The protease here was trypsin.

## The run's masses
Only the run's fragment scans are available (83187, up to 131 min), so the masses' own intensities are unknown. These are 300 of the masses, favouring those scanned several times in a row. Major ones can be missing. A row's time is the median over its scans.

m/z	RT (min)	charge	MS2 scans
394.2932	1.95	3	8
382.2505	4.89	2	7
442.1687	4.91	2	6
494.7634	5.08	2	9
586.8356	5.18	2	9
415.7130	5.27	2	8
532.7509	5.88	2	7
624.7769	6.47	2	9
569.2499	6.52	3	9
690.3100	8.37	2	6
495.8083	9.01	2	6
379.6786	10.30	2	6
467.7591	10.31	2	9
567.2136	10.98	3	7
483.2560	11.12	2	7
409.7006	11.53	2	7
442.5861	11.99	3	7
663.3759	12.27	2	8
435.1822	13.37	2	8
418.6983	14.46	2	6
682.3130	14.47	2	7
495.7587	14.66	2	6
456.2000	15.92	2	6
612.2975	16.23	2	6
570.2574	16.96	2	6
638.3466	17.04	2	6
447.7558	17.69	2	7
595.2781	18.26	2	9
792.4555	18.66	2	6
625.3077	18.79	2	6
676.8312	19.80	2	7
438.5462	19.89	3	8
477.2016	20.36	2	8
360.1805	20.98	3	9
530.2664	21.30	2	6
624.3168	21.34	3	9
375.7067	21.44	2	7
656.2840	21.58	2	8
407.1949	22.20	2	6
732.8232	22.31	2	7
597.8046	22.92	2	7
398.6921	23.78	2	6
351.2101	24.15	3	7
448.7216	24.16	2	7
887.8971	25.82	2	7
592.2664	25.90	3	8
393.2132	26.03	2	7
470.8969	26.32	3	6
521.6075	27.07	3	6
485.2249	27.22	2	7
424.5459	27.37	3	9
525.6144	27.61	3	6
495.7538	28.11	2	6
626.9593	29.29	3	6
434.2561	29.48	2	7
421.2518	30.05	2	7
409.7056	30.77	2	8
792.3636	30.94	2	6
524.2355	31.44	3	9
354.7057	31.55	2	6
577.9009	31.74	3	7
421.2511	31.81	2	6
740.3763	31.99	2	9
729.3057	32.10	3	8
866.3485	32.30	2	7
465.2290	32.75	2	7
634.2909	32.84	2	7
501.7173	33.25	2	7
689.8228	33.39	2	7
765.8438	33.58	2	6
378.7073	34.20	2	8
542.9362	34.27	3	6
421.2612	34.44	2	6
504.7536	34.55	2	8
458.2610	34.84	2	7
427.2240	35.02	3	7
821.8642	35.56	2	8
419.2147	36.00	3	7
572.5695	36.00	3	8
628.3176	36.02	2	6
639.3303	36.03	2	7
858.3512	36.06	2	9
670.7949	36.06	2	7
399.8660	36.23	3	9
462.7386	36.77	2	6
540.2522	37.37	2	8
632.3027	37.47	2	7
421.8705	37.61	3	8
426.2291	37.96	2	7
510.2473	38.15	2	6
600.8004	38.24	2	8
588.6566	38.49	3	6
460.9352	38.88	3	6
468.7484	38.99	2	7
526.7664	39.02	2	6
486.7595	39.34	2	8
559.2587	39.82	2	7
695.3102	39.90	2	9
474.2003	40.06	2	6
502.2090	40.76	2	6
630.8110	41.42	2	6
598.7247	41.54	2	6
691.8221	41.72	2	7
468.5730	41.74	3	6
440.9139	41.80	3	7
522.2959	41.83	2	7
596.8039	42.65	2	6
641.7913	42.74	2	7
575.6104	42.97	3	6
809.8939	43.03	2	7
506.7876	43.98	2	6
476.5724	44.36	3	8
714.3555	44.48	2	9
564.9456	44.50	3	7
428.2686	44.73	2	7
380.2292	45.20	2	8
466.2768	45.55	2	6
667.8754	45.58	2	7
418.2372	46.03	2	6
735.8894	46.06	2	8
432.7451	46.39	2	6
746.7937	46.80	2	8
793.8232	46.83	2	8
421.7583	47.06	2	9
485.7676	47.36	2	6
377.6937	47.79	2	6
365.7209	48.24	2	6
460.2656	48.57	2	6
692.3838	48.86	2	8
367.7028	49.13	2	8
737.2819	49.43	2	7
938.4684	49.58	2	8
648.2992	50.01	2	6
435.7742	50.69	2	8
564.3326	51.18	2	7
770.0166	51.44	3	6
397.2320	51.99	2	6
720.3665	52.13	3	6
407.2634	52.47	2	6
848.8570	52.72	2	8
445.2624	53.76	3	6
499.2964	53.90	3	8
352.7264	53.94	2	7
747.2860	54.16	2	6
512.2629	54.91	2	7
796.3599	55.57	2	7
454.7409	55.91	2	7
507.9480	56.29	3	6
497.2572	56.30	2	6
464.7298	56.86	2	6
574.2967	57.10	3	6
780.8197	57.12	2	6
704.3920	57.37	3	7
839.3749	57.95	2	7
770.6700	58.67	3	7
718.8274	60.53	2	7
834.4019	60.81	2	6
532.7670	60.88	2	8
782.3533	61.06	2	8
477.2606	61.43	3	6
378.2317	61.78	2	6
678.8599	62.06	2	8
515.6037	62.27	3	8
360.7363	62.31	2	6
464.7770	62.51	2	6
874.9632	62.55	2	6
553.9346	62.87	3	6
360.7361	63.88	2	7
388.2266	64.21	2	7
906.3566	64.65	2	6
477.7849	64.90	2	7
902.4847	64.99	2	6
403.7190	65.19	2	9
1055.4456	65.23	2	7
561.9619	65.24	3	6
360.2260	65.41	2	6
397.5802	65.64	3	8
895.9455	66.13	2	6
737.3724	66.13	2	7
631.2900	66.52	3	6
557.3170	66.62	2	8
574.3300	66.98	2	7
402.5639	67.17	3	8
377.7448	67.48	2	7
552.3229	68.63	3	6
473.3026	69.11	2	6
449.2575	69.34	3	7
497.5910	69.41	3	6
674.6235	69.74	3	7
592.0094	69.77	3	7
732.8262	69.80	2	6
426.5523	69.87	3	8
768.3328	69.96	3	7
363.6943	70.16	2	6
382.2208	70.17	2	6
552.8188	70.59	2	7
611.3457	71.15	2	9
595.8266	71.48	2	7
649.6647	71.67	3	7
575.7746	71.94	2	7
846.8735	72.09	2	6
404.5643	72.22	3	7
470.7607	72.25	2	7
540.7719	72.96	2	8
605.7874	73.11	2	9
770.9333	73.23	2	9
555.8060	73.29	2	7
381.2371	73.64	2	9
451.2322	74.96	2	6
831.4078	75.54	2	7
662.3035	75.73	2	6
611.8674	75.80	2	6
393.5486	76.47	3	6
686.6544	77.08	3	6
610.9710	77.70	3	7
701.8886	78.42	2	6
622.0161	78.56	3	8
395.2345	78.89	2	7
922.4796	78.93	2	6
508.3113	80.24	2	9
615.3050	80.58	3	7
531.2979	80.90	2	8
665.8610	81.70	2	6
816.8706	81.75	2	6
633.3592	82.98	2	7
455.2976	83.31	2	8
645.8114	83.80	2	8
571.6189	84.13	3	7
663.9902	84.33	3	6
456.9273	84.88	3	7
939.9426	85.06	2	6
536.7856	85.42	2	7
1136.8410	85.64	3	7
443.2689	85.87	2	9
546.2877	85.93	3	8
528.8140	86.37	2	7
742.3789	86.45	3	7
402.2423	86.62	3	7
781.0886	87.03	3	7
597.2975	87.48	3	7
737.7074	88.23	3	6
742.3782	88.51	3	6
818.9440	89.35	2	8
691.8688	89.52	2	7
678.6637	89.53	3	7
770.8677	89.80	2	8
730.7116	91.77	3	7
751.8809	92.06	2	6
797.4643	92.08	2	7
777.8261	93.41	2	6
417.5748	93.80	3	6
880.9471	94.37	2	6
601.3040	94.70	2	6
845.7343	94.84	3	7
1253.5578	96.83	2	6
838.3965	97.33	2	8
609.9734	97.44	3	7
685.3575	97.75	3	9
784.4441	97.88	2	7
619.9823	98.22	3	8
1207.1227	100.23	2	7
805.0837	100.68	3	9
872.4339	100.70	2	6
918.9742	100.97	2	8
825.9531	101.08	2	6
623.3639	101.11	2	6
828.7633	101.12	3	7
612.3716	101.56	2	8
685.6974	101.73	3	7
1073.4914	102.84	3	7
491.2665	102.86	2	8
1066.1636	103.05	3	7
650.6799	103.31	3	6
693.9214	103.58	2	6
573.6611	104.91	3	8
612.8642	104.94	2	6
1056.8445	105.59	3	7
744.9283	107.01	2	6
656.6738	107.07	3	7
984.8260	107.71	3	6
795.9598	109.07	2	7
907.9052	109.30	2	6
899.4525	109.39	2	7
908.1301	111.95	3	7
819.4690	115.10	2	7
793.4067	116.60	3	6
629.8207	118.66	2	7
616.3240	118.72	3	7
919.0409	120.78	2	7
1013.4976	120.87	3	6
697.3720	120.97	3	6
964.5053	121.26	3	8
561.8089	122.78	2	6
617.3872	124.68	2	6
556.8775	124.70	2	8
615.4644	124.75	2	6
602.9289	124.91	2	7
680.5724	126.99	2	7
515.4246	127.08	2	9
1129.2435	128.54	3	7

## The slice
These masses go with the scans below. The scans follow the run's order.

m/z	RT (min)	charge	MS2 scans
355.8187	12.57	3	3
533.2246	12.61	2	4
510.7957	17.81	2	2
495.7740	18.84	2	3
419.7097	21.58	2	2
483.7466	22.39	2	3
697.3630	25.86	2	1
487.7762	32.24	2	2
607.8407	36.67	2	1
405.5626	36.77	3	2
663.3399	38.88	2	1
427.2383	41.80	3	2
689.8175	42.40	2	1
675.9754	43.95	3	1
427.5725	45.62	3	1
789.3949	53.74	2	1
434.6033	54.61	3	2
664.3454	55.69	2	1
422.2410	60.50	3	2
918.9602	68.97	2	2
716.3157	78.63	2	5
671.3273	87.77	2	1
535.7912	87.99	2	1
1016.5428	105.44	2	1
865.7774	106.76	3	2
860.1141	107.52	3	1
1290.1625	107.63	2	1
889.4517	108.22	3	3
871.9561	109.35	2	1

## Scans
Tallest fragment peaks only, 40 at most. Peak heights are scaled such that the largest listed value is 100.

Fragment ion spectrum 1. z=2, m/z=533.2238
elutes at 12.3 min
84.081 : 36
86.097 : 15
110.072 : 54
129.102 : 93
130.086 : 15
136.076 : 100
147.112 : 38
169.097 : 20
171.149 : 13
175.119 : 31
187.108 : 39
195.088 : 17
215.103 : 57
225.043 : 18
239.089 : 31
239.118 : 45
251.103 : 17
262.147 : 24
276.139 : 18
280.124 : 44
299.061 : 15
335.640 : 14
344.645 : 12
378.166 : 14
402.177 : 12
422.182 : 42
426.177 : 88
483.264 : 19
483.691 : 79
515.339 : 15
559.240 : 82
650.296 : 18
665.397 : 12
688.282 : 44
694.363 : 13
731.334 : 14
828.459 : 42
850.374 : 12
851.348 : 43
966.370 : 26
Interpretation: VDYEHC[Carbamidomethyl]SR, very high, 99%
Peak assignments:
175.119 y1
262.147 y2
422.182 y3
559.240 y4
280.124 y4^2
688.282 y5
344.645 y5^2
851.348 y6
426.177 y6^2
966.370 y7
483.691 y7^2
215.103 b2
378.166 b3
335.640 y5-H2O^2
187.108 a2
110.072 imm H
136.076 imm Y

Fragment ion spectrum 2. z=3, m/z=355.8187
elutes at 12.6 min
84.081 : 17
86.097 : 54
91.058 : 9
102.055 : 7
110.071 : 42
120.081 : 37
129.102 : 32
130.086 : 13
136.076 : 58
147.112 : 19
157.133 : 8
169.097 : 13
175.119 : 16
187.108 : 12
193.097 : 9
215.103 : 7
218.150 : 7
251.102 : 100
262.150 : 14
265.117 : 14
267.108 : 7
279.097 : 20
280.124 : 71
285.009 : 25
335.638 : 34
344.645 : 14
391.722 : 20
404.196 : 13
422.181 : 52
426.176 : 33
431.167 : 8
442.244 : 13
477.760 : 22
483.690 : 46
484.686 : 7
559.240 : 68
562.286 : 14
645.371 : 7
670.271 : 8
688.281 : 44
Same neutral mass as scan 1, at another charge and at about the same time. The peaks in common include scan 1's y2, y3, y4, y4^2, y5, y5^2, y6^2 and y7^2.
Interpretation: VDYEHC[Carbamidomethyl]SR, very high, 99%
Peak assignments:
175.119 y1
262.150 y2
422.181 y3
559.240 y4
280.124 y4^2
688.281 y5
344.645 y5^2
426.176 y6^2
483.690 y7^2
215.103 b2
670.271 y5-H2O
335.638 y5-H2O^2
187.108 a2
251.102 int(DY-CO)
267.108 int(EH)
279.097 int(DY)
102.055 imm E
110.071 imm H
136.076 imm Y

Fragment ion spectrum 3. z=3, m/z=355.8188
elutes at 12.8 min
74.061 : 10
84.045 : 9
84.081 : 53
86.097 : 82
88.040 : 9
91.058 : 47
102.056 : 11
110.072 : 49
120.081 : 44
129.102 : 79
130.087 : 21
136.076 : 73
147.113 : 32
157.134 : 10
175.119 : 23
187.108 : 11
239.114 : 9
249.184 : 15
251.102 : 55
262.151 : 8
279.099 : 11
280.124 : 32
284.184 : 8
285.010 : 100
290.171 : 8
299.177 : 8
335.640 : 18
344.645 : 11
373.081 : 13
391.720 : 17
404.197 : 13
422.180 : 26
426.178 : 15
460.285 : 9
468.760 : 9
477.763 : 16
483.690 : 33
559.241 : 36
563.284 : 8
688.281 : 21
Same precursor as scan 2 and at about the same time. The peaks in common include scan 2's y2, y3, y4, y4^2, y5, y5^2, y6^2 and y7^2.
Interpretation: VDYEHC[Carbamidomethyl]SR, very high, 99%
Peak assignments:
175.119 y1
262.151 y2
422.180 y3
559.241 y4
280.124 y4^2
688.281 y5
344.645 y5^2
426.178 y6^2
483.690 y7^2
335.640 y5-H2O^2
187.108 a2
84.045 imm E-H2O
88.040 imm D
102.056 imm E
110.072 imm H
136.076 imm Y

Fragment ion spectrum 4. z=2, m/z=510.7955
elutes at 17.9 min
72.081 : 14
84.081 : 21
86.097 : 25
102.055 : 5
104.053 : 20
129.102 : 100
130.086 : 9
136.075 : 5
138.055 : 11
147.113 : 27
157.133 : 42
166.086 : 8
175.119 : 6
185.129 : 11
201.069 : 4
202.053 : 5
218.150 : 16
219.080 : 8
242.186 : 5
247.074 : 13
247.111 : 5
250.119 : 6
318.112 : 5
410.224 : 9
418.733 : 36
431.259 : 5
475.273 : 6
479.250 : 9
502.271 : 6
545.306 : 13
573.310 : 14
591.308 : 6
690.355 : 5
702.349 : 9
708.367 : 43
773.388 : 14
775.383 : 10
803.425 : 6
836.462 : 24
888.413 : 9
Interpretation: ALKYNGGVAK, very high, 99%
Peak assignments:
147.113 y1
218.150 y2
431.259 y5
545.306 y6
708.367 y7
836.462 y8
418.733 y8^2
475.273 y9^2
185.129 b2
129.102 y1-H2O
130.086 y1-NH3
410.224 y8-NH3^2
573.310 b5-NH3
157.133 a2
242.186 int(LK)
72.081 imm V
84.081 imm K-NH3
86.097 imm L/I
136.075 imm Y

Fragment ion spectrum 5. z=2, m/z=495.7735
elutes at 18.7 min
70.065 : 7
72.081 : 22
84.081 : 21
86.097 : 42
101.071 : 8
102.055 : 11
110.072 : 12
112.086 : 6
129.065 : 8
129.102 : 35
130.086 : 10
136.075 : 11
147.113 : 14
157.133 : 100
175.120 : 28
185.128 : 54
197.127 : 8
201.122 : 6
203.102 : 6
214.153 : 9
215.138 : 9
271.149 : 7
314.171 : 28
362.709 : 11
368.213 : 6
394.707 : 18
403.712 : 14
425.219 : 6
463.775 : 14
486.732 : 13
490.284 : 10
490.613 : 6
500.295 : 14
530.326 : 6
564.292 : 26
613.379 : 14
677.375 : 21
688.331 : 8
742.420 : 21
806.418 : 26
Interpretation: AIEIGM[Oxidation]GKR, high, 90%; LAEIM[Oxidation]NRK, very low, 5%
The fragments do not clearly separate these candidates.
Peak assignments, assuming the first:
175.120 y1
564.292 y5
677.375 y6
806.418 y7
403.712 y7^2
185.128 b2
314.171 b3
688.331 b7
500.295 y5-CH4SO
613.379 y6-CH4SO
742.420 y7-CH4SO
394.707 y7-H2O^2
157.133 a2
463.775 p-CH4SO^2
84.081 imm K-NH3
86.097 imm L/I
102.055 imm E
112.086 imm R-NH3

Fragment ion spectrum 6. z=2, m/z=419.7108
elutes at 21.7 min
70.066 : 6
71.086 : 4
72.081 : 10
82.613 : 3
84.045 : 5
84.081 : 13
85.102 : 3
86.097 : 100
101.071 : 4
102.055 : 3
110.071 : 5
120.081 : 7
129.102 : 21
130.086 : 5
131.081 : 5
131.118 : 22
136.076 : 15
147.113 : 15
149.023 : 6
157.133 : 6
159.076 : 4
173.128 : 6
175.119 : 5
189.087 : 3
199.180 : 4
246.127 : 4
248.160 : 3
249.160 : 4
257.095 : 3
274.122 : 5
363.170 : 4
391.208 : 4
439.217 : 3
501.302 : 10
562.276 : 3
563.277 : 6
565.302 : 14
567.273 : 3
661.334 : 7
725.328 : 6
Interpretation: LC[Carbamidomethyl]GM[Oxidation]LTK, very high, 98%
Peak assignments:
147.113 y1
248.160 y2
565.302 y5
725.328 y6
363.170 y6^2
274.122 b2
129.102 y1-H2O
130.086 y1-NH3
501.302 y5-CH4SO
661.334 y6-CH4SO
246.127 a2
84.081 imm K-NH3
86.097 imm L/I

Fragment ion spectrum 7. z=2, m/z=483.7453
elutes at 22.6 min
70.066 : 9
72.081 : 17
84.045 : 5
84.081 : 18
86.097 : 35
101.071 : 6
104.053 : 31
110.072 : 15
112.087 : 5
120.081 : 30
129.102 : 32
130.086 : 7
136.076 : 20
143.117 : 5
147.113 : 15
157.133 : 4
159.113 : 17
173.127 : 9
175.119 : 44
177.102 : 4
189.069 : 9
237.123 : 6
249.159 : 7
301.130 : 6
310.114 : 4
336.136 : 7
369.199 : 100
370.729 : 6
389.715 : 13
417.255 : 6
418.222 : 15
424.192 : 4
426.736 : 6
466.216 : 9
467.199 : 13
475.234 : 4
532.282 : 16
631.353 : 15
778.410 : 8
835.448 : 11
Interpretation: MGFVDNKR, very high, 99%
Peak assignments:
175.119 y1
417.255 y3
532.282 y4
631.353 y5
778.410 y6
389.715 y6^2
835.448 y7
418.222 y7^2
189.069 b2
336.136 b3
475.234 p-NH3^2
72.081 imm V
84.081 imm K-NH3
104.053 imm M
112.087 imm R-NH3
120.081 imm F

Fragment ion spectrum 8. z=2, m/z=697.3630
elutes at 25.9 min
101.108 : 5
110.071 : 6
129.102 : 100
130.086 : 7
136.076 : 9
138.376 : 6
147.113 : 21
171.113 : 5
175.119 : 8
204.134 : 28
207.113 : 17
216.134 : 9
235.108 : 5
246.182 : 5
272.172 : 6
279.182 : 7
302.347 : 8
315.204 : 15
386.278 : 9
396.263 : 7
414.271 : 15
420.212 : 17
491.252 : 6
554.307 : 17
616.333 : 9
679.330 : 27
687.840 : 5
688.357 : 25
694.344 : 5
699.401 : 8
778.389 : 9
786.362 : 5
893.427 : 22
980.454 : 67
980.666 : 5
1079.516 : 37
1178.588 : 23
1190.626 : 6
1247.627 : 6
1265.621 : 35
Interpretation: KSVVSDVSTASEGK, very high, 99%
Peak assignments:
147.113 y1
204.134 y2
420.212 y4
491.252 y5
679.330 y7
778.389 y8
893.427 y9
980.454 y10
1079.516 y11
1178.588 y12
1265.621 y13
216.134 b2
315.204 b3
414.271 b4
616.333 b6
1247.627 b13
129.102 y1-H2O
130.086 y1-NH3
396.263 b4-H2O
101.108 a1
386.278 a4
688.357 p-H2O^2

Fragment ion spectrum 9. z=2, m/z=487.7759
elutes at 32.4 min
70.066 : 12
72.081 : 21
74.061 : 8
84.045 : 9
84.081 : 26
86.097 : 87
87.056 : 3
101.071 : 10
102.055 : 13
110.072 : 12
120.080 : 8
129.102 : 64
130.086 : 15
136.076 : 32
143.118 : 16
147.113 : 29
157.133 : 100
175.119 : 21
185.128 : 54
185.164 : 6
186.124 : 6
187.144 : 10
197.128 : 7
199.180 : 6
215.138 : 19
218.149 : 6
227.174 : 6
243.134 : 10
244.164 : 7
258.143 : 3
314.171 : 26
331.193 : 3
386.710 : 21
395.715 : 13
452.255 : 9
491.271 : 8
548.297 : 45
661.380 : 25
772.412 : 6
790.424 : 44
Relative to scan 5, this peptide measures about 16.00 Da lighter. The peaks in common include scan 5's b2, b3 and y1. Shifted by that mass, divided by the ion's charge: that scan's y5 to 548.297, y6 to 661.380, y7 to 790.424, y7^2 to 395.715.
Interpretation: AIEIGMGKR, very high, 99%
Peak assignments:
175.119 y1
491.271 y4
548.297 y5
661.380 y6
331.193 y6^2
790.424 y7
395.715 y7^2
452.255 y8^2
185.128 b2
314.171 b3
772.412 y7-H2O
386.710 y7-H2O^2
157.133 a2
186.124 int(GK)
215.138 int(IE-CO)
243.134 int(IE)
84.045 imm E-H2O
84.081 imm K-NH3
86.097 imm L/I
102.055 imm E

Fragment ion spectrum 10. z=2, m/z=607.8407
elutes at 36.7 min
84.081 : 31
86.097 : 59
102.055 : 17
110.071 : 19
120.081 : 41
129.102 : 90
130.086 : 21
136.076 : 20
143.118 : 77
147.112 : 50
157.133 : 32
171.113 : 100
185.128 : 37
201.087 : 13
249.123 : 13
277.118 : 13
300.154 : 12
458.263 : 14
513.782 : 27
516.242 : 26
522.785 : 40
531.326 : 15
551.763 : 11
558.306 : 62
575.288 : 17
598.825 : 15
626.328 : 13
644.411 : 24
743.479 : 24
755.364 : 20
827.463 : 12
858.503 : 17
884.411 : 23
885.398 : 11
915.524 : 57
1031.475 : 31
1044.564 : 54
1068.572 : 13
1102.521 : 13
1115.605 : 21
Interpretation: VAEGDVIRVEK, very high, 99%
Peak assignments:
147.112 y1
531.326 y4
644.411 y5
743.479 y6
858.503 y7
915.524 y8
458.263 y8^2
1044.564 y9
522.785 y9^2
1115.605 y10
558.306 y10^2
171.113 b2
300.154 b3
1068.572 b10
129.102 y1-H2O
130.086 y1-NH3
513.782 y9-H2O^2
143.118 a2
201.087 int(AE)
84.081 imm K-NH3
86.097 imm L/I
102.055 imm E
Likely co-fragmented peptide: IAFEEAEHAAK/2 at m/z 608.30, with b2 185.128, y6 626.328, y7 755.364, y8 884.411, y9 1031.475, y10 1102.521

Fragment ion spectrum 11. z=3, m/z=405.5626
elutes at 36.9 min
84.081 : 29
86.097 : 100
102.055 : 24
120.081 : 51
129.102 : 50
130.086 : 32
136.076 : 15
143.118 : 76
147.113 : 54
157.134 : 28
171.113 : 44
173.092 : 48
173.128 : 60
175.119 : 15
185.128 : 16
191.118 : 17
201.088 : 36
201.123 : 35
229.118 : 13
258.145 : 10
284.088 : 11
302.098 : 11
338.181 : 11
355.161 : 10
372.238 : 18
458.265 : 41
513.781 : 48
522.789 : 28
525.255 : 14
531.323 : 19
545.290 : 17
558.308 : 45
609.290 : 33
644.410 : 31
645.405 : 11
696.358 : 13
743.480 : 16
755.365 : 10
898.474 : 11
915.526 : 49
Same neutral mass as scan 10, in a different charge state and at about the same time. Recurring here: scan 10's y1, y4, y5, y6, y8, y8^2, y9^2 and y10^2.
Interpretation: VAEGDVIRVEK, very high, 99%
Peak assignments:
147.113 y1
531.323 y4
644.410 y5
743.480 y6
372.238 y6^2
915.526 y8
458.265 y8^2
522.789 y9^2
558.308 y10^2
171.113 b2
129.102 y1-H2O
130.086 y1-NH3
258.145 y2-H2O
513.781 y9-H2O^2
143.118 a2
173.092 int(AE-CO)
201.088 int(AE)
201.123 int(VE-CO)
229.118 int(VE)
284.088 int(EGD-H2O)
302.098 int(EGD)
84.081 imm K-NH3
86.097 imm L/I
102.055 imm E

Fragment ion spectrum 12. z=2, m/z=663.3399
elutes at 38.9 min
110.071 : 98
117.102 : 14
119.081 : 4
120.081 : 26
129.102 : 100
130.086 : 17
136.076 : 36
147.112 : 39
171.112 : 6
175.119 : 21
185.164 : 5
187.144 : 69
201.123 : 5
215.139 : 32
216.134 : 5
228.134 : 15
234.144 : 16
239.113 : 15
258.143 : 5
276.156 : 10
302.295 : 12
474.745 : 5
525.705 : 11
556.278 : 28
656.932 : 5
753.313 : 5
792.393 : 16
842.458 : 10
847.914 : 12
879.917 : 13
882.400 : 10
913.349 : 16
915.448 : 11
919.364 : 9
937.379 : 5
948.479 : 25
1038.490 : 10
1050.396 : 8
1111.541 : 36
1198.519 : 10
Interpretation: TLYGVEC[Carbamidomethyl]VKEK, moderate, 75%; something else, very low, 25%
Peak assignments:
147.112 y1
276.156 y2
792.393 y6
948.479 y8
474.745 y8^2
1111.541 y9
556.278 y9^2
215.139 b2
129.102 y1-H2O
130.086 y1-NH3
258.143 y2-H2O
187.144 a2
136.076 imm Y

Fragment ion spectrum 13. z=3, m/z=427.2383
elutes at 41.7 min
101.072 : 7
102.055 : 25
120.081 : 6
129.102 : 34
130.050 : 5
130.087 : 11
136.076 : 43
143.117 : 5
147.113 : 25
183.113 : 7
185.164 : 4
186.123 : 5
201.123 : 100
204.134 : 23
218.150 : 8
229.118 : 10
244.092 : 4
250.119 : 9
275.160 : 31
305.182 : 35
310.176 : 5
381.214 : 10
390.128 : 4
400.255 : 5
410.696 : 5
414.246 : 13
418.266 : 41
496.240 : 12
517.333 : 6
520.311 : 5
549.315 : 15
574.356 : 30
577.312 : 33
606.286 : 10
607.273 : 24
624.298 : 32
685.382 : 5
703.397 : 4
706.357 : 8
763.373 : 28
Interpretation: IRGSYEGVLTGK, very high, 99%
Peak assignments:
147.113 y1
204.134 y2
305.182 y3
418.266 y4
517.333 y5
574.356 y6
703.397 y7
414.246 b4
577.312 b5
706.357 b6
763.373 b7
129.102 y1-H2O
130.087 y1-NH3
186.123 y2-H2O
400.255 y4-H2O
201.123 y4-NH3^2
685.382 y7-H2O
549.315 a5
102.055 imm E
136.076 imm Y

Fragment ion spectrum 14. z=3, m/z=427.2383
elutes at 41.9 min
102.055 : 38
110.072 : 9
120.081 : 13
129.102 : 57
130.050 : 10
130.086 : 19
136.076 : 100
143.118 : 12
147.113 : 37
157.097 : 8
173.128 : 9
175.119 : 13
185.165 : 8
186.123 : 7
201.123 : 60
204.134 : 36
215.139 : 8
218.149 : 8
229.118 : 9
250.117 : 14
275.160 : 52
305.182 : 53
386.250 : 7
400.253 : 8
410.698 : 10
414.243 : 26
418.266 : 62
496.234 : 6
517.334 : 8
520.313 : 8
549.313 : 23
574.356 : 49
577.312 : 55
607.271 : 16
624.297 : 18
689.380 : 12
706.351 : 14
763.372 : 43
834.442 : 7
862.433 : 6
Same precursor as scan 13 and at about the same time. The peaks in common include that scan's b6, b7, y1, y2, y3, y4, y5 and y6.
Interpretation: IRGSYEGVLTGK, very high, 99%
Peak assignments:
147.113 y1
204.134 y2
305.182 y3
418.266 y4
517.334 y5
574.356 y6
414.243 b4
577.312 b5
706.351 b6
763.372 b7
862.433 b8
129.102 y1-H2O
130.086 y1-NH3
186.123 y2-H2O
400.253 y4-H2O
201.123 y4-NH3^2
386.250 a4
549.313 a5
834.442 a8
157.097 int(GV)
215.139 int(LT)
102.055 imm E
136.076 imm Y

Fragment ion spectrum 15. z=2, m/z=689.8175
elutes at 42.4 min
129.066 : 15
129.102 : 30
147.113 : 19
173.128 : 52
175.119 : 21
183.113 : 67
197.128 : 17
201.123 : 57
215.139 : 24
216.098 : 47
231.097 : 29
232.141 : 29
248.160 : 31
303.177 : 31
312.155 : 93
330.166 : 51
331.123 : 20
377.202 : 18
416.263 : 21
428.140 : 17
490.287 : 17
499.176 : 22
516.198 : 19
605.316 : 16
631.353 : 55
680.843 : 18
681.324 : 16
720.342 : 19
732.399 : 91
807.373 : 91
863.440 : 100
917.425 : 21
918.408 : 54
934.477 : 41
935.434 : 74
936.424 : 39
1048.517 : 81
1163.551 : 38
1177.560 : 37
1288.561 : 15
Interpretation: GGVEVVSC[Carbamidomethyl]PTC[Carbamidomethyl]GR as its M+1 isotope, very low, 30%; something else, moderate, 70%
Peak assignments:
175.119 y1
232.141 y2
918.408 y8-H2O

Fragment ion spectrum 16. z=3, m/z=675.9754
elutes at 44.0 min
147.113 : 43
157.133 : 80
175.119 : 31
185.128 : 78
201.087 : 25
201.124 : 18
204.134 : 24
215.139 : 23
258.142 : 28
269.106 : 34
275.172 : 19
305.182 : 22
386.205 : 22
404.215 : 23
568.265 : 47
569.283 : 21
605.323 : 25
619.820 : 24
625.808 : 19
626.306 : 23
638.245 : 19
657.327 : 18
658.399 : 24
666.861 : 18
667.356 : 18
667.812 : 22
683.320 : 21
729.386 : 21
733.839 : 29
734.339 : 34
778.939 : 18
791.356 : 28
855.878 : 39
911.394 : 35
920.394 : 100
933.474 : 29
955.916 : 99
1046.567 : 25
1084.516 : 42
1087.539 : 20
Interpretation: IAEEDTDYSDRPLDEQK as its M+2 isotope, very high, 99%
Peak assignments:
147.113 y1
275.172 y2
404.215 y3
729.386 y6
1087.539 y9
625.808 y10^2
683.320 y11^2
733.839 y12^2
791.356 y13^2
855.878 y14^2
920.394 y15^2
955.916 y16^2
185.128 b2
258.142 y2-NH3
386.205 y3-H2O
911.394 y15-H2O^2
157.133 a2
201.087 int(AE)
626.306 y10^2 13C
734.339 y12^2 13C

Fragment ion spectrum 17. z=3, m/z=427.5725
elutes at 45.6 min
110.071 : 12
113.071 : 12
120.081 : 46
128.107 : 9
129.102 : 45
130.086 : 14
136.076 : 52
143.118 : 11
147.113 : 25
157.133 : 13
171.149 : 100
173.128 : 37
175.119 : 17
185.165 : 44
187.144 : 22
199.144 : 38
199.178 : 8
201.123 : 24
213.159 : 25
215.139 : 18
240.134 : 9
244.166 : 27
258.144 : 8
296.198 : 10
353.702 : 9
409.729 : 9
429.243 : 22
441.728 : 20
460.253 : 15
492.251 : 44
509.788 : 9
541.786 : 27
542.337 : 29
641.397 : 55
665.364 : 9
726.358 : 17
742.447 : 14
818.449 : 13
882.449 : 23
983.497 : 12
Interpretation: VVVTGVEM[Oxidation]FRK, very high, 99%
Peak assignments:
147.113 y1
726.358 y5
882.449 y7
441.728 y7^2
983.497 y8
492.251 y8^2
541.786 y9^2
199.144 b2
129.102 y1-H2O
130.086 y1-NH3
818.449 y7-CH4SO
409.729 y7-CH4SO^2
460.253 y8-CH4SO^2
509.788 y9-CH4SO^2
171.149 a2
240.134 int(VTG-H2O)
258.144 int(VTG)
120.081 imm F

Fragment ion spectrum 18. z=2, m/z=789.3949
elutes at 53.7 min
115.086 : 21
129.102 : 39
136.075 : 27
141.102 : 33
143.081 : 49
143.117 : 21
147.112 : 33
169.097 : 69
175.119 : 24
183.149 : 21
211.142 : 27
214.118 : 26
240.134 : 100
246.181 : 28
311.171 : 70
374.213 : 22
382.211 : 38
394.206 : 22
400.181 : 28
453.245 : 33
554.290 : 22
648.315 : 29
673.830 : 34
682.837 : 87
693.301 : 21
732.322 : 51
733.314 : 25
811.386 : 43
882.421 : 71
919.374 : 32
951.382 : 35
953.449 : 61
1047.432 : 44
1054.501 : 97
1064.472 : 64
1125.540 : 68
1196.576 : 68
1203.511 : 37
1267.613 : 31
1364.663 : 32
Interpretation: AAAPAAATAAYSEADVK, very high, 99%
Peak assignments:
147.112 y1
246.181 y2
648.315 y6
811.386 y7
882.421 y8
953.449 y9
1054.501 y10
1125.540 y11
1196.576 y12
1267.613 y13
1364.663 y14
682.837 y14^2
143.081 b2
214.118 b3
311.171 b4
382.211 b5
453.245 b6
129.102 y1-H2O
673.830 y14-H2O^2
115.086 a2
141.102 int(AP-CO)
169.097 int(AP)
240.134 int(AAP)
136.075 imm Y
Likely co-fragmented peptide: LPYGVQADEDDAQR/2 at m/z 788.87, with y1 175.119, b2 211.142, y3 374.213, y6 733.314, y8 919.374, y9 1047.432, b11 1203.511

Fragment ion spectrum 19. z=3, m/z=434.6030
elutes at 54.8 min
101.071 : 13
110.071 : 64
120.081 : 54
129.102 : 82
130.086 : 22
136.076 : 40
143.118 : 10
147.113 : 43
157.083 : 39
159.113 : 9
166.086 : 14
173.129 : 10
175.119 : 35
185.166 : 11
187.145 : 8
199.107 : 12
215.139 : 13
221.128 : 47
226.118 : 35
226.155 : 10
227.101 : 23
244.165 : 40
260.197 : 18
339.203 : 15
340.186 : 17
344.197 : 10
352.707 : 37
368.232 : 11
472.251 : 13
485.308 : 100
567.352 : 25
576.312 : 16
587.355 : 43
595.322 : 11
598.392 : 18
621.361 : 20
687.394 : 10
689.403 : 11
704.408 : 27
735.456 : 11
Interpretation: KPELVHIPQLK, very high, 99%
Peak assignments:
147.113 y1
260.197 y2
485.308 y4
598.392 y5
735.456 y6
368.232 y6^2
587.355 y10^2
226.155 b2
567.352 b5
704.408 b6
352.707 b6^2
129.102 y1-H2O
130.086 y1-NH3
344.197 b6-NH3^2
199.107 int(PE-CO)
226.118 int(PQ)
227.101 int(PE)
339.203 int(IPQ)
340.186 int(PEL)
576.312 int(PELVH)
689.403 int(PELVHI)
101.071 imm Q
110.071 imm H

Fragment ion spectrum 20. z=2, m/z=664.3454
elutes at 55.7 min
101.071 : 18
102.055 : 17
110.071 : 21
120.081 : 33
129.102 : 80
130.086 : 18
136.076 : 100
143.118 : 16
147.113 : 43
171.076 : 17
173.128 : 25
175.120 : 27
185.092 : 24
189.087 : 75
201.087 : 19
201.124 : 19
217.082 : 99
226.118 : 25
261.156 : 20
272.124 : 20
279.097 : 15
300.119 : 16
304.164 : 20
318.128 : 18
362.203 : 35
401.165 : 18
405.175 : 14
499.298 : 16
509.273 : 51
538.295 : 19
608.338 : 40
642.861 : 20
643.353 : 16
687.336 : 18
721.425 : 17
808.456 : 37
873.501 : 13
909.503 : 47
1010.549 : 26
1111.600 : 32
Interpretation: SETTTSIVFTNK, high, 90%
Peak assignments:
147.113 y1
261.156 y2
362.203 y3
509.273 y4
608.338 y5
721.425 y6
808.456 y7
909.503 y8
1010.549 y9
1111.600 y10
217.082 b2
318.128 b3
129.102 y1-H2O
130.086 y1-NH3
300.119 b3-H2O
401.165 b4-H2O
189.087 a2
173.128 int(SI-CO)
201.124 int(SI)
102.055 imm E
120.081 imm F

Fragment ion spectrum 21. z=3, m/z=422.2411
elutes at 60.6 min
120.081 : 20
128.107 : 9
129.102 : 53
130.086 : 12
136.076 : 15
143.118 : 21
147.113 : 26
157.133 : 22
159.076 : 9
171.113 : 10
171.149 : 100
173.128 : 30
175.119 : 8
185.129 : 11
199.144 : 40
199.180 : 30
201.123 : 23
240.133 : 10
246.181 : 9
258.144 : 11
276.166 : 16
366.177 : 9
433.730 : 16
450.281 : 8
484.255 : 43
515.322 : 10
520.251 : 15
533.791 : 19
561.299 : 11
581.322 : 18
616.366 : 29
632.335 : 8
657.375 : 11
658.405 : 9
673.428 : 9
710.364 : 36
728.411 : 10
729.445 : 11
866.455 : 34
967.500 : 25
Against scan 17, the neutral mass is about 15.99 Da lighter. Shared peaks include scan 17's b2 and y1. Moved by the same mass, divided by the ion's charge: that scan's y5 to 710.364, y7 to 866.455, y7^2 to 433.730, y8 to 967.500, y8^2 to 484.255.
Interpretation: VVVTGVEMFRK, very high, 99%
Peak assignments:
147.113 y1
450.281 y3
581.322 y4
710.364 y5
866.455 y7
433.730 y7^2
967.500 y8
484.255 y8^2
533.791 y9^2
199.144 b2
129.102 y1-H2O
130.086 y1-NH3
171.149 a2
159.076 int(TG)
173.128 int(VT-CO)
201.123 int(VT)
240.133 int(VTG-H2O)
258.144 int(VTG)
120.081 imm F

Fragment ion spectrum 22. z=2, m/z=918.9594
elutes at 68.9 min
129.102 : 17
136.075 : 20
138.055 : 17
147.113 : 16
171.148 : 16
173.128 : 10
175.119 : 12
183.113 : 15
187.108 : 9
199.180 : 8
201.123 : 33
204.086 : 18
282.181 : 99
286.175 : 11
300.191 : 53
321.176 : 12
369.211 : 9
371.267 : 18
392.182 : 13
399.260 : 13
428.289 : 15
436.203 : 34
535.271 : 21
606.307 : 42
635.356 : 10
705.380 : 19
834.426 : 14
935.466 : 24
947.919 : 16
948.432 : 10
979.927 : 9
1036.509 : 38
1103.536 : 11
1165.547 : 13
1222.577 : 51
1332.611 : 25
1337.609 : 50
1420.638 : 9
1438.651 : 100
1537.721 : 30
Interpretation: KLVEM[Oxidation]AEQQMAGKSNR as its M+1 isotope, very low, 30%; KLVEMAEQQM[Oxidation]AGKSNR as its M+1 isotope, very low, 20%; LVSVNGQPVEDVFDYR, very low, 5%; something else, low, 45%
Peak assignments, assuming the first:
175.119 y1
1332.611 b12

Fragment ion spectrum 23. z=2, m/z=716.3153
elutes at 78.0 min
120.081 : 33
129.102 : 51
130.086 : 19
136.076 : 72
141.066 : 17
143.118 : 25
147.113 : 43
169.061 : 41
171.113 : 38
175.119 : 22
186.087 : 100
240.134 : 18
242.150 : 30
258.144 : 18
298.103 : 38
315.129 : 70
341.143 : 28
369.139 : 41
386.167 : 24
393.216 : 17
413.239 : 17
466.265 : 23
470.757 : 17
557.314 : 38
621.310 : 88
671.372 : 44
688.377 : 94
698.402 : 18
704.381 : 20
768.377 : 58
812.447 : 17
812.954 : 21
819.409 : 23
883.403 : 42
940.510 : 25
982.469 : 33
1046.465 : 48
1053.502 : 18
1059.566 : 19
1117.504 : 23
Interpretation: ANEAYDFPMM[Oxidation]VK, high, 85%; ANEAYDFPM[Oxidation]MVK, very low, 10%
Same sequence; the site is what is uncertain.
Peak assignments, assuming the first:
147.113 y1
393.216 y3
621.310 y5
768.377 y6
883.403 y7
1046.465 y8
1117.504 y9
186.087 b2
315.129 b3
386.167 b4
129.102 y1-H2O
130.086 y1-NH3
557.314 y5-CH4SO
704.381 y6-CH4SO
819.409 y7-CH4SO
982.469 y8-CH4SO
1053.502 y9-CH4SO
169.061 b2-NH3
298.103 b3-NH3
369.139 b4-NH3
120.081 imm F
136.076 imm Y

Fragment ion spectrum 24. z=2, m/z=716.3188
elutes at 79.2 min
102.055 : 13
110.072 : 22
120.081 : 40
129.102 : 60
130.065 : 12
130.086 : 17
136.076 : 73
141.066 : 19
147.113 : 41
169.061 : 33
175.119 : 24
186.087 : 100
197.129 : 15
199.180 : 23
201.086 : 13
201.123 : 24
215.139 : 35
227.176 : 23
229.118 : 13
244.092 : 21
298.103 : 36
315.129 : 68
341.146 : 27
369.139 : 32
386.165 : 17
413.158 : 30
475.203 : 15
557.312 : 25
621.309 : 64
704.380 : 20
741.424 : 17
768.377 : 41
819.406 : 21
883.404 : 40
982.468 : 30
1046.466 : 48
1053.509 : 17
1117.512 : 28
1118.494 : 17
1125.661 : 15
The same precursor as scan 23. A modification may sit on another residue here, which would move the fragments between the two sites. Shared peaks include scan 23's b3, b4, y1, y5, y6, y7, y8 and y9.
Interpretation: ANEAYDFPM[Oxidation]MVK, low, 55%; ANEAYDFPMM[Oxidation]VK, low, 45%
Same sequence; the site is what is uncertain.
Peak assignments, assuming the first:
147.113 y1
621.309 y5
768.377 y6
883.404 y7
1046.466 y8
1117.512 y9
186.087 b2
315.129 b3
386.165 b4
129.102 y1-H2O
130.086 y1-NH3
557.312 y5-CH4SO
704.380 y6-CH4SO
819.406 y7-CH4SO
982.468 y8-CH4SO
1053.509 y9-CH4SO
169.061 b2-NH3
298.103 b3-NH3
369.139 b4-NH3
201.086 int(EA)
244.092 int(NE)
475.203 int(PM[Oxidation]MV)
102.055 imm E
120.081 imm F
136.076 imm Y

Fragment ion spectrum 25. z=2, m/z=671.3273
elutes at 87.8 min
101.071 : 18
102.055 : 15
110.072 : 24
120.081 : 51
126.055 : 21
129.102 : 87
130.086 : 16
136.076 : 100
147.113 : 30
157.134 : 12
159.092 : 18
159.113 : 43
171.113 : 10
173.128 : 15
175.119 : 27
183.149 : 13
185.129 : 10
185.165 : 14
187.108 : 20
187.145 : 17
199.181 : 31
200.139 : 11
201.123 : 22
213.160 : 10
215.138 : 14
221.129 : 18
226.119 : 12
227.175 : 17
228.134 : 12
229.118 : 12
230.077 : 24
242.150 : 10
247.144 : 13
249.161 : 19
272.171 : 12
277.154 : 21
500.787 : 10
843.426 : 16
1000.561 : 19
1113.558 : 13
Interpretation: unknown

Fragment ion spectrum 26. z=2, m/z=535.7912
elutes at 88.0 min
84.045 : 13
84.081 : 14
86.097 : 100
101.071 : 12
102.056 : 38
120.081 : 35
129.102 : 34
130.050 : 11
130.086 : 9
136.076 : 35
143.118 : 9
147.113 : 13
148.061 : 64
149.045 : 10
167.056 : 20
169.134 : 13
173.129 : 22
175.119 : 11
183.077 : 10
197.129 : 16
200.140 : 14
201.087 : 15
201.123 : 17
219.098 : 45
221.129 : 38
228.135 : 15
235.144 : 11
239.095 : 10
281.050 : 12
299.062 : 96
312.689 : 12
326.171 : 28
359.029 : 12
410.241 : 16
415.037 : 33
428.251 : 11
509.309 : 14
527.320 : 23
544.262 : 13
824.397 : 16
Interpretation: QVSIVPVEAE, very high, 99%
Peak assignments:
148.061 y1
219.098 y2
544.262 y5
228.135 b2
428.251 b4
527.320 b5
130.050 y1-H2O
201.087 y2-H2O
410.241 b4-H2O
509.309 b5-H2O
101.071 a1
200.140 a2
326.171 int(PVE)
84.045 imm E-H2O
86.097 imm L/I
102.056 imm E

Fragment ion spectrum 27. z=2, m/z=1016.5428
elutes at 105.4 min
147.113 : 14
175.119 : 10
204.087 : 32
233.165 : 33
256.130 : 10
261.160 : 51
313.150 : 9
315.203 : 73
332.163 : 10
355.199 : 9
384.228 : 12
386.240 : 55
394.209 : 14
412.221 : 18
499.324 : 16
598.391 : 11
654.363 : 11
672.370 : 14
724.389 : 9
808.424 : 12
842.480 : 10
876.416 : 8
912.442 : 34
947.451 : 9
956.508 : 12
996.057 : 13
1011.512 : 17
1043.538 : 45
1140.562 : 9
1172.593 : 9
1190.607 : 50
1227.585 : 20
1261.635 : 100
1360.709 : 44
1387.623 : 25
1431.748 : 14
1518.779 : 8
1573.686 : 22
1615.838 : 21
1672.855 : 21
Interpretation: LFVGPSAVAFSNEDVIAPAK, very high, 99%
Peak assignments:
147.113 y1
315.203 y3
386.240 y4
499.324 y5
598.391 y6
956.508 y9
1043.538 y10
1261.635 y12
1360.709 y13
1431.748 y14
1518.779 y15
1615.838 y16
808.424 y16^2
1672.855 y17
261.160 b2
672.370 b7
842.480 b9
1190.607 b12
654.363 b7-H2O
233.165 a2
256.130 int(PSA)
313.150 int(GPSA)
355.199 int(PSAV)

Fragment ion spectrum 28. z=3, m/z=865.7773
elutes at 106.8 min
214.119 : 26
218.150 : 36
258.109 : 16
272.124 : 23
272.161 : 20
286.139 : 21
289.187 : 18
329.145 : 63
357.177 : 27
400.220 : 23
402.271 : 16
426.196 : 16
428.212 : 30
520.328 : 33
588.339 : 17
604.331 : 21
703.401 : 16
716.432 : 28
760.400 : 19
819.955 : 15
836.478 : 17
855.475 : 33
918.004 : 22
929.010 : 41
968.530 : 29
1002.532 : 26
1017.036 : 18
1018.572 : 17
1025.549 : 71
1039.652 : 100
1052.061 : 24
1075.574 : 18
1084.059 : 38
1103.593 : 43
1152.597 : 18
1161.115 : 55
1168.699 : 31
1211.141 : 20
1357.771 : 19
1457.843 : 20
Interpretation: AAADVYM[Oxidation]FANDQLEPLIKAN[Deamidated]AIAK as its M+1 isotope, moderate, 65%; something else, very low, 35%
Peak assignments:
218.150 y2
402.271 y4
588.339 y6
716.432 y7
1039.652 y10
520.328 y10^2
1168.699 y11
819.955 y15^2
855.475 y16^2
929.010 y17^2
1002.532 y18^2
1084.059 y19^2
214.119 b3
329.145 b4
428.212 b5
1052.061 y19-CH4SO^2
400.220 a5
258.109 int(AAD)
286.139 int(ADV)
357.177 int(DQL)

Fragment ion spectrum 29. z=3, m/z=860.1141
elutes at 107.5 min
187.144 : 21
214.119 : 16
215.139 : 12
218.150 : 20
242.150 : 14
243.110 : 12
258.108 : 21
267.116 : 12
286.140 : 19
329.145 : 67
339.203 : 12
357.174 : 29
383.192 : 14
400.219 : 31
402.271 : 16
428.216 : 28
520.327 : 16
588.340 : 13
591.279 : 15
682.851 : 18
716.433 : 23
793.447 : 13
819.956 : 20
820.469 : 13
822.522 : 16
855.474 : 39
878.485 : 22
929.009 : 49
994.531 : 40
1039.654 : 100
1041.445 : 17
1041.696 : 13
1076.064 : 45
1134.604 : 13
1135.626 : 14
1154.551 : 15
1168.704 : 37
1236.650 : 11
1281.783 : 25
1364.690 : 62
Interpretation: AAADVYMFANDQLEPLIKAN[Deamidated]AIAK, very high, 98%
Peak assignments:
218.150 y2
402.271 y4
588.340 y6
716.433 y7
1039.654 y10
520.327 y10^2
1168.704 y11
1281.783 y12
819.956 y15^2
855.474 y16^2
929.009 y17^2
994.531 y18^2
1076.064 y19^2
214.119 b3
329.145 b4
428.216 b5
591.279 b6
400.219 a5
242.150 int(QL)
258.108 int(AAD)
286.140 int(ADV)

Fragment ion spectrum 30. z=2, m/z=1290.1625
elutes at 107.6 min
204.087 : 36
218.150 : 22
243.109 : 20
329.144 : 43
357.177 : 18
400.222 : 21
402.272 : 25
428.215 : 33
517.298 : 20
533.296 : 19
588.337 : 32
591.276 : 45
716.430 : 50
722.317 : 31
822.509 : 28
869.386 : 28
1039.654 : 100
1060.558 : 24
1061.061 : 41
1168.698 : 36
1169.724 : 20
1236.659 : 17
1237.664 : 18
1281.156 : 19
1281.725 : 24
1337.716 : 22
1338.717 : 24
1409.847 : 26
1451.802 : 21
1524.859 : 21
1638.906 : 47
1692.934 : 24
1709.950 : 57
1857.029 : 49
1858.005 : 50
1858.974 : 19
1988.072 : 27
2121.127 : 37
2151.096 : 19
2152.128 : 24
Interpretation: AAADVYMFANDQLEPLIKAN[Deamidated]AIAK as its M+1 isotope, moderate, 80%; something else, very low, 20%
Peak assignments:
218.150 y2
402.272 y4
517.298 y5
588.337 y6
716.430 y7
1039.654 y10
1168.698 y11
1409.847 y13
1524.859 y14
1638.906 y15
1709.950 y16
1857.029 y17
1988.072 y18
2151.096 y19
329.144 b4
428.215 b5
591.276 b6
722.317 b7
869.386 b8
1692.934 y16-NH3
400.222 a5
1281.156 p-NH3^2
357.177 int(DQL)

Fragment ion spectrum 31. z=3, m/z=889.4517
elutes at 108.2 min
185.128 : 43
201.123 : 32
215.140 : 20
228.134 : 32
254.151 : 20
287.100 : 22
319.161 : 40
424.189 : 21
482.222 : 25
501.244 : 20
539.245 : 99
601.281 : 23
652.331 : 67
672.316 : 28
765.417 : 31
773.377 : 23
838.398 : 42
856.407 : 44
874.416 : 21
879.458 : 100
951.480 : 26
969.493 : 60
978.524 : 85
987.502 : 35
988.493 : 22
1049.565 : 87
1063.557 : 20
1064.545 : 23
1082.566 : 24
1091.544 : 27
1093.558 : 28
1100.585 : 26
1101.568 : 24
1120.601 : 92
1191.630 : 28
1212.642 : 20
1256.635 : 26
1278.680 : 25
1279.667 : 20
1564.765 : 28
Interpretation: ALAETDATTIIGGGDSAAAVNILGYGDK as its M+2 isotope, low, 50%; ALADTEATTIIGGGDSAAAVNILGYGDK as its M+2 isotope, low, 50%
The fragments do not clearly separate these candidates.
Peak assignments, assuming the first:
319.161 y3
482.222 y4
539.245 y5
652.331 y6
765.417 y7
879.458 y8
978.524 y9
1049.565 y10
1120.601 y11
1191.630 y12
1278.680 y13
1564.765 y17
185.128 b2
601.281 b6
672.316 b7
773.377 b8
874.416 b9
987.502 b10
1100.585 b11
988.493 y21-NH3^2
856.407 b9-H2O
969.493 b10-H2O
1082.566 b11-H2O
215.140 int(TI)
228.134 int(NI)
287.100 int(GGGD)

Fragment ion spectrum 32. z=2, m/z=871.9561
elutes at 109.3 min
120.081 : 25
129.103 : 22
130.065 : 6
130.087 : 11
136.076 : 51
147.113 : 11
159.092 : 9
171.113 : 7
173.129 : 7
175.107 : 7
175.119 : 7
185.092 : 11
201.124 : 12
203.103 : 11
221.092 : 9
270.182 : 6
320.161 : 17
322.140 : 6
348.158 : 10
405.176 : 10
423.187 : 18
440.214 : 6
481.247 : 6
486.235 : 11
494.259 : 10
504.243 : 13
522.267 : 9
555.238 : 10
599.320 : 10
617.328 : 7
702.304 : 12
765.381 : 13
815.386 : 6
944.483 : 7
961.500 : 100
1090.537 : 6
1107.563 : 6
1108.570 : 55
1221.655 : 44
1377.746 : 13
Interpretation: TTYGVLFPVNEDFLK, very high, 99%
Peak assignments:
147.113 y1
765.381 y6
961.500 y8
1108.570 y9
1221.655 y10
1377.746 y12
203.103 b2
423.187 b4
129.103 y1-H2O
130.087 y1-NH3
944.483 y8-NH3
185.092 b2-H2O
348.158 b3-H2O
405.176 b4-H2O
504.243 b5-H2O
617.328 b6-H2O
175.107 a2
221.092 int(YG)
270.182 int(GVL)
320.161 int(YGV)
322.140 int(TYG)
440.214 int(PVNE)
555.238 int(PVNED)
120.081 imm F
136.076 imm Y

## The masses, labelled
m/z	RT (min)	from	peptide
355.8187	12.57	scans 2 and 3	VDYEHC[Carbamidomethyl]SR
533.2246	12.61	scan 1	VDYEHC[Carbamidomethyl]SR
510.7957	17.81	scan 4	ALKYNGGVAK
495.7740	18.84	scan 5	AIEIGM[Oxidation]GKR
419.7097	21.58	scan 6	LC[Carbamidomethyl]GM[Oxidation]LTK
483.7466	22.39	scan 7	MGFVDNKR
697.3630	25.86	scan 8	KSVVSDVSTASEGK
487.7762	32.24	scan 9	AIEIGMGKR
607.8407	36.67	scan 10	VAEGDVIRVEK
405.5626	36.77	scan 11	VAEGDVIRVEK
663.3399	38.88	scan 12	TLYGVEC[Carbamidomethyl]VKEK (uncertain)
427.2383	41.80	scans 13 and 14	IRGSYEGVLTGK
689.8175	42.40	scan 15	GGVEVVSC[Carbamidomethyl]PTC[Carbamidomethyl]GR as its M+1 isotope (only a guess)
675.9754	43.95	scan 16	IAEEDTDYSDRPLDEQK as its M+2 isotope
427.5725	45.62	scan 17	VVVTGVEM[Oxidation]FRK
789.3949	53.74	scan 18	AAAPAAATAAYSEADVK
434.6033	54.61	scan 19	KPELVHIPQLK
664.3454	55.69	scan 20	SETTTSIVFTNK
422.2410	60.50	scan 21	VVVTGVEMFRK
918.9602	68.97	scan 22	KLVEM[Oxidation]AEQQMAGKSNR as its M+1 isotope (only a guess)
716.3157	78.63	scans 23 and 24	ANEAYDFPMM[Oxidation]VK (site uncertain)
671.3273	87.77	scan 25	no label
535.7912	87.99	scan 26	QVSIVPVEAE
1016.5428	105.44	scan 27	LFVGPSAVAFSNEDVIAPAK
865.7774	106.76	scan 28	AAADVYM[Oxidation]FANDQLEPLIKAN[Deamidated]AIAK as its M+1 isotope (uncertain)
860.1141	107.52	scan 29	AAADVYMFANDQLEPLIKAN[Deamidated]AIAK
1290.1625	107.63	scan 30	AAADVYMFANDQLEPLIKAN[Deamidated]AIAK as its M+1 isotope (uncertain)
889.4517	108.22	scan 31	ALAETDATTIIGGGDSAAAVNILGYGDK as its M+2 isotope (uncertain)
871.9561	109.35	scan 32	TTYGVLFPVNEDFLK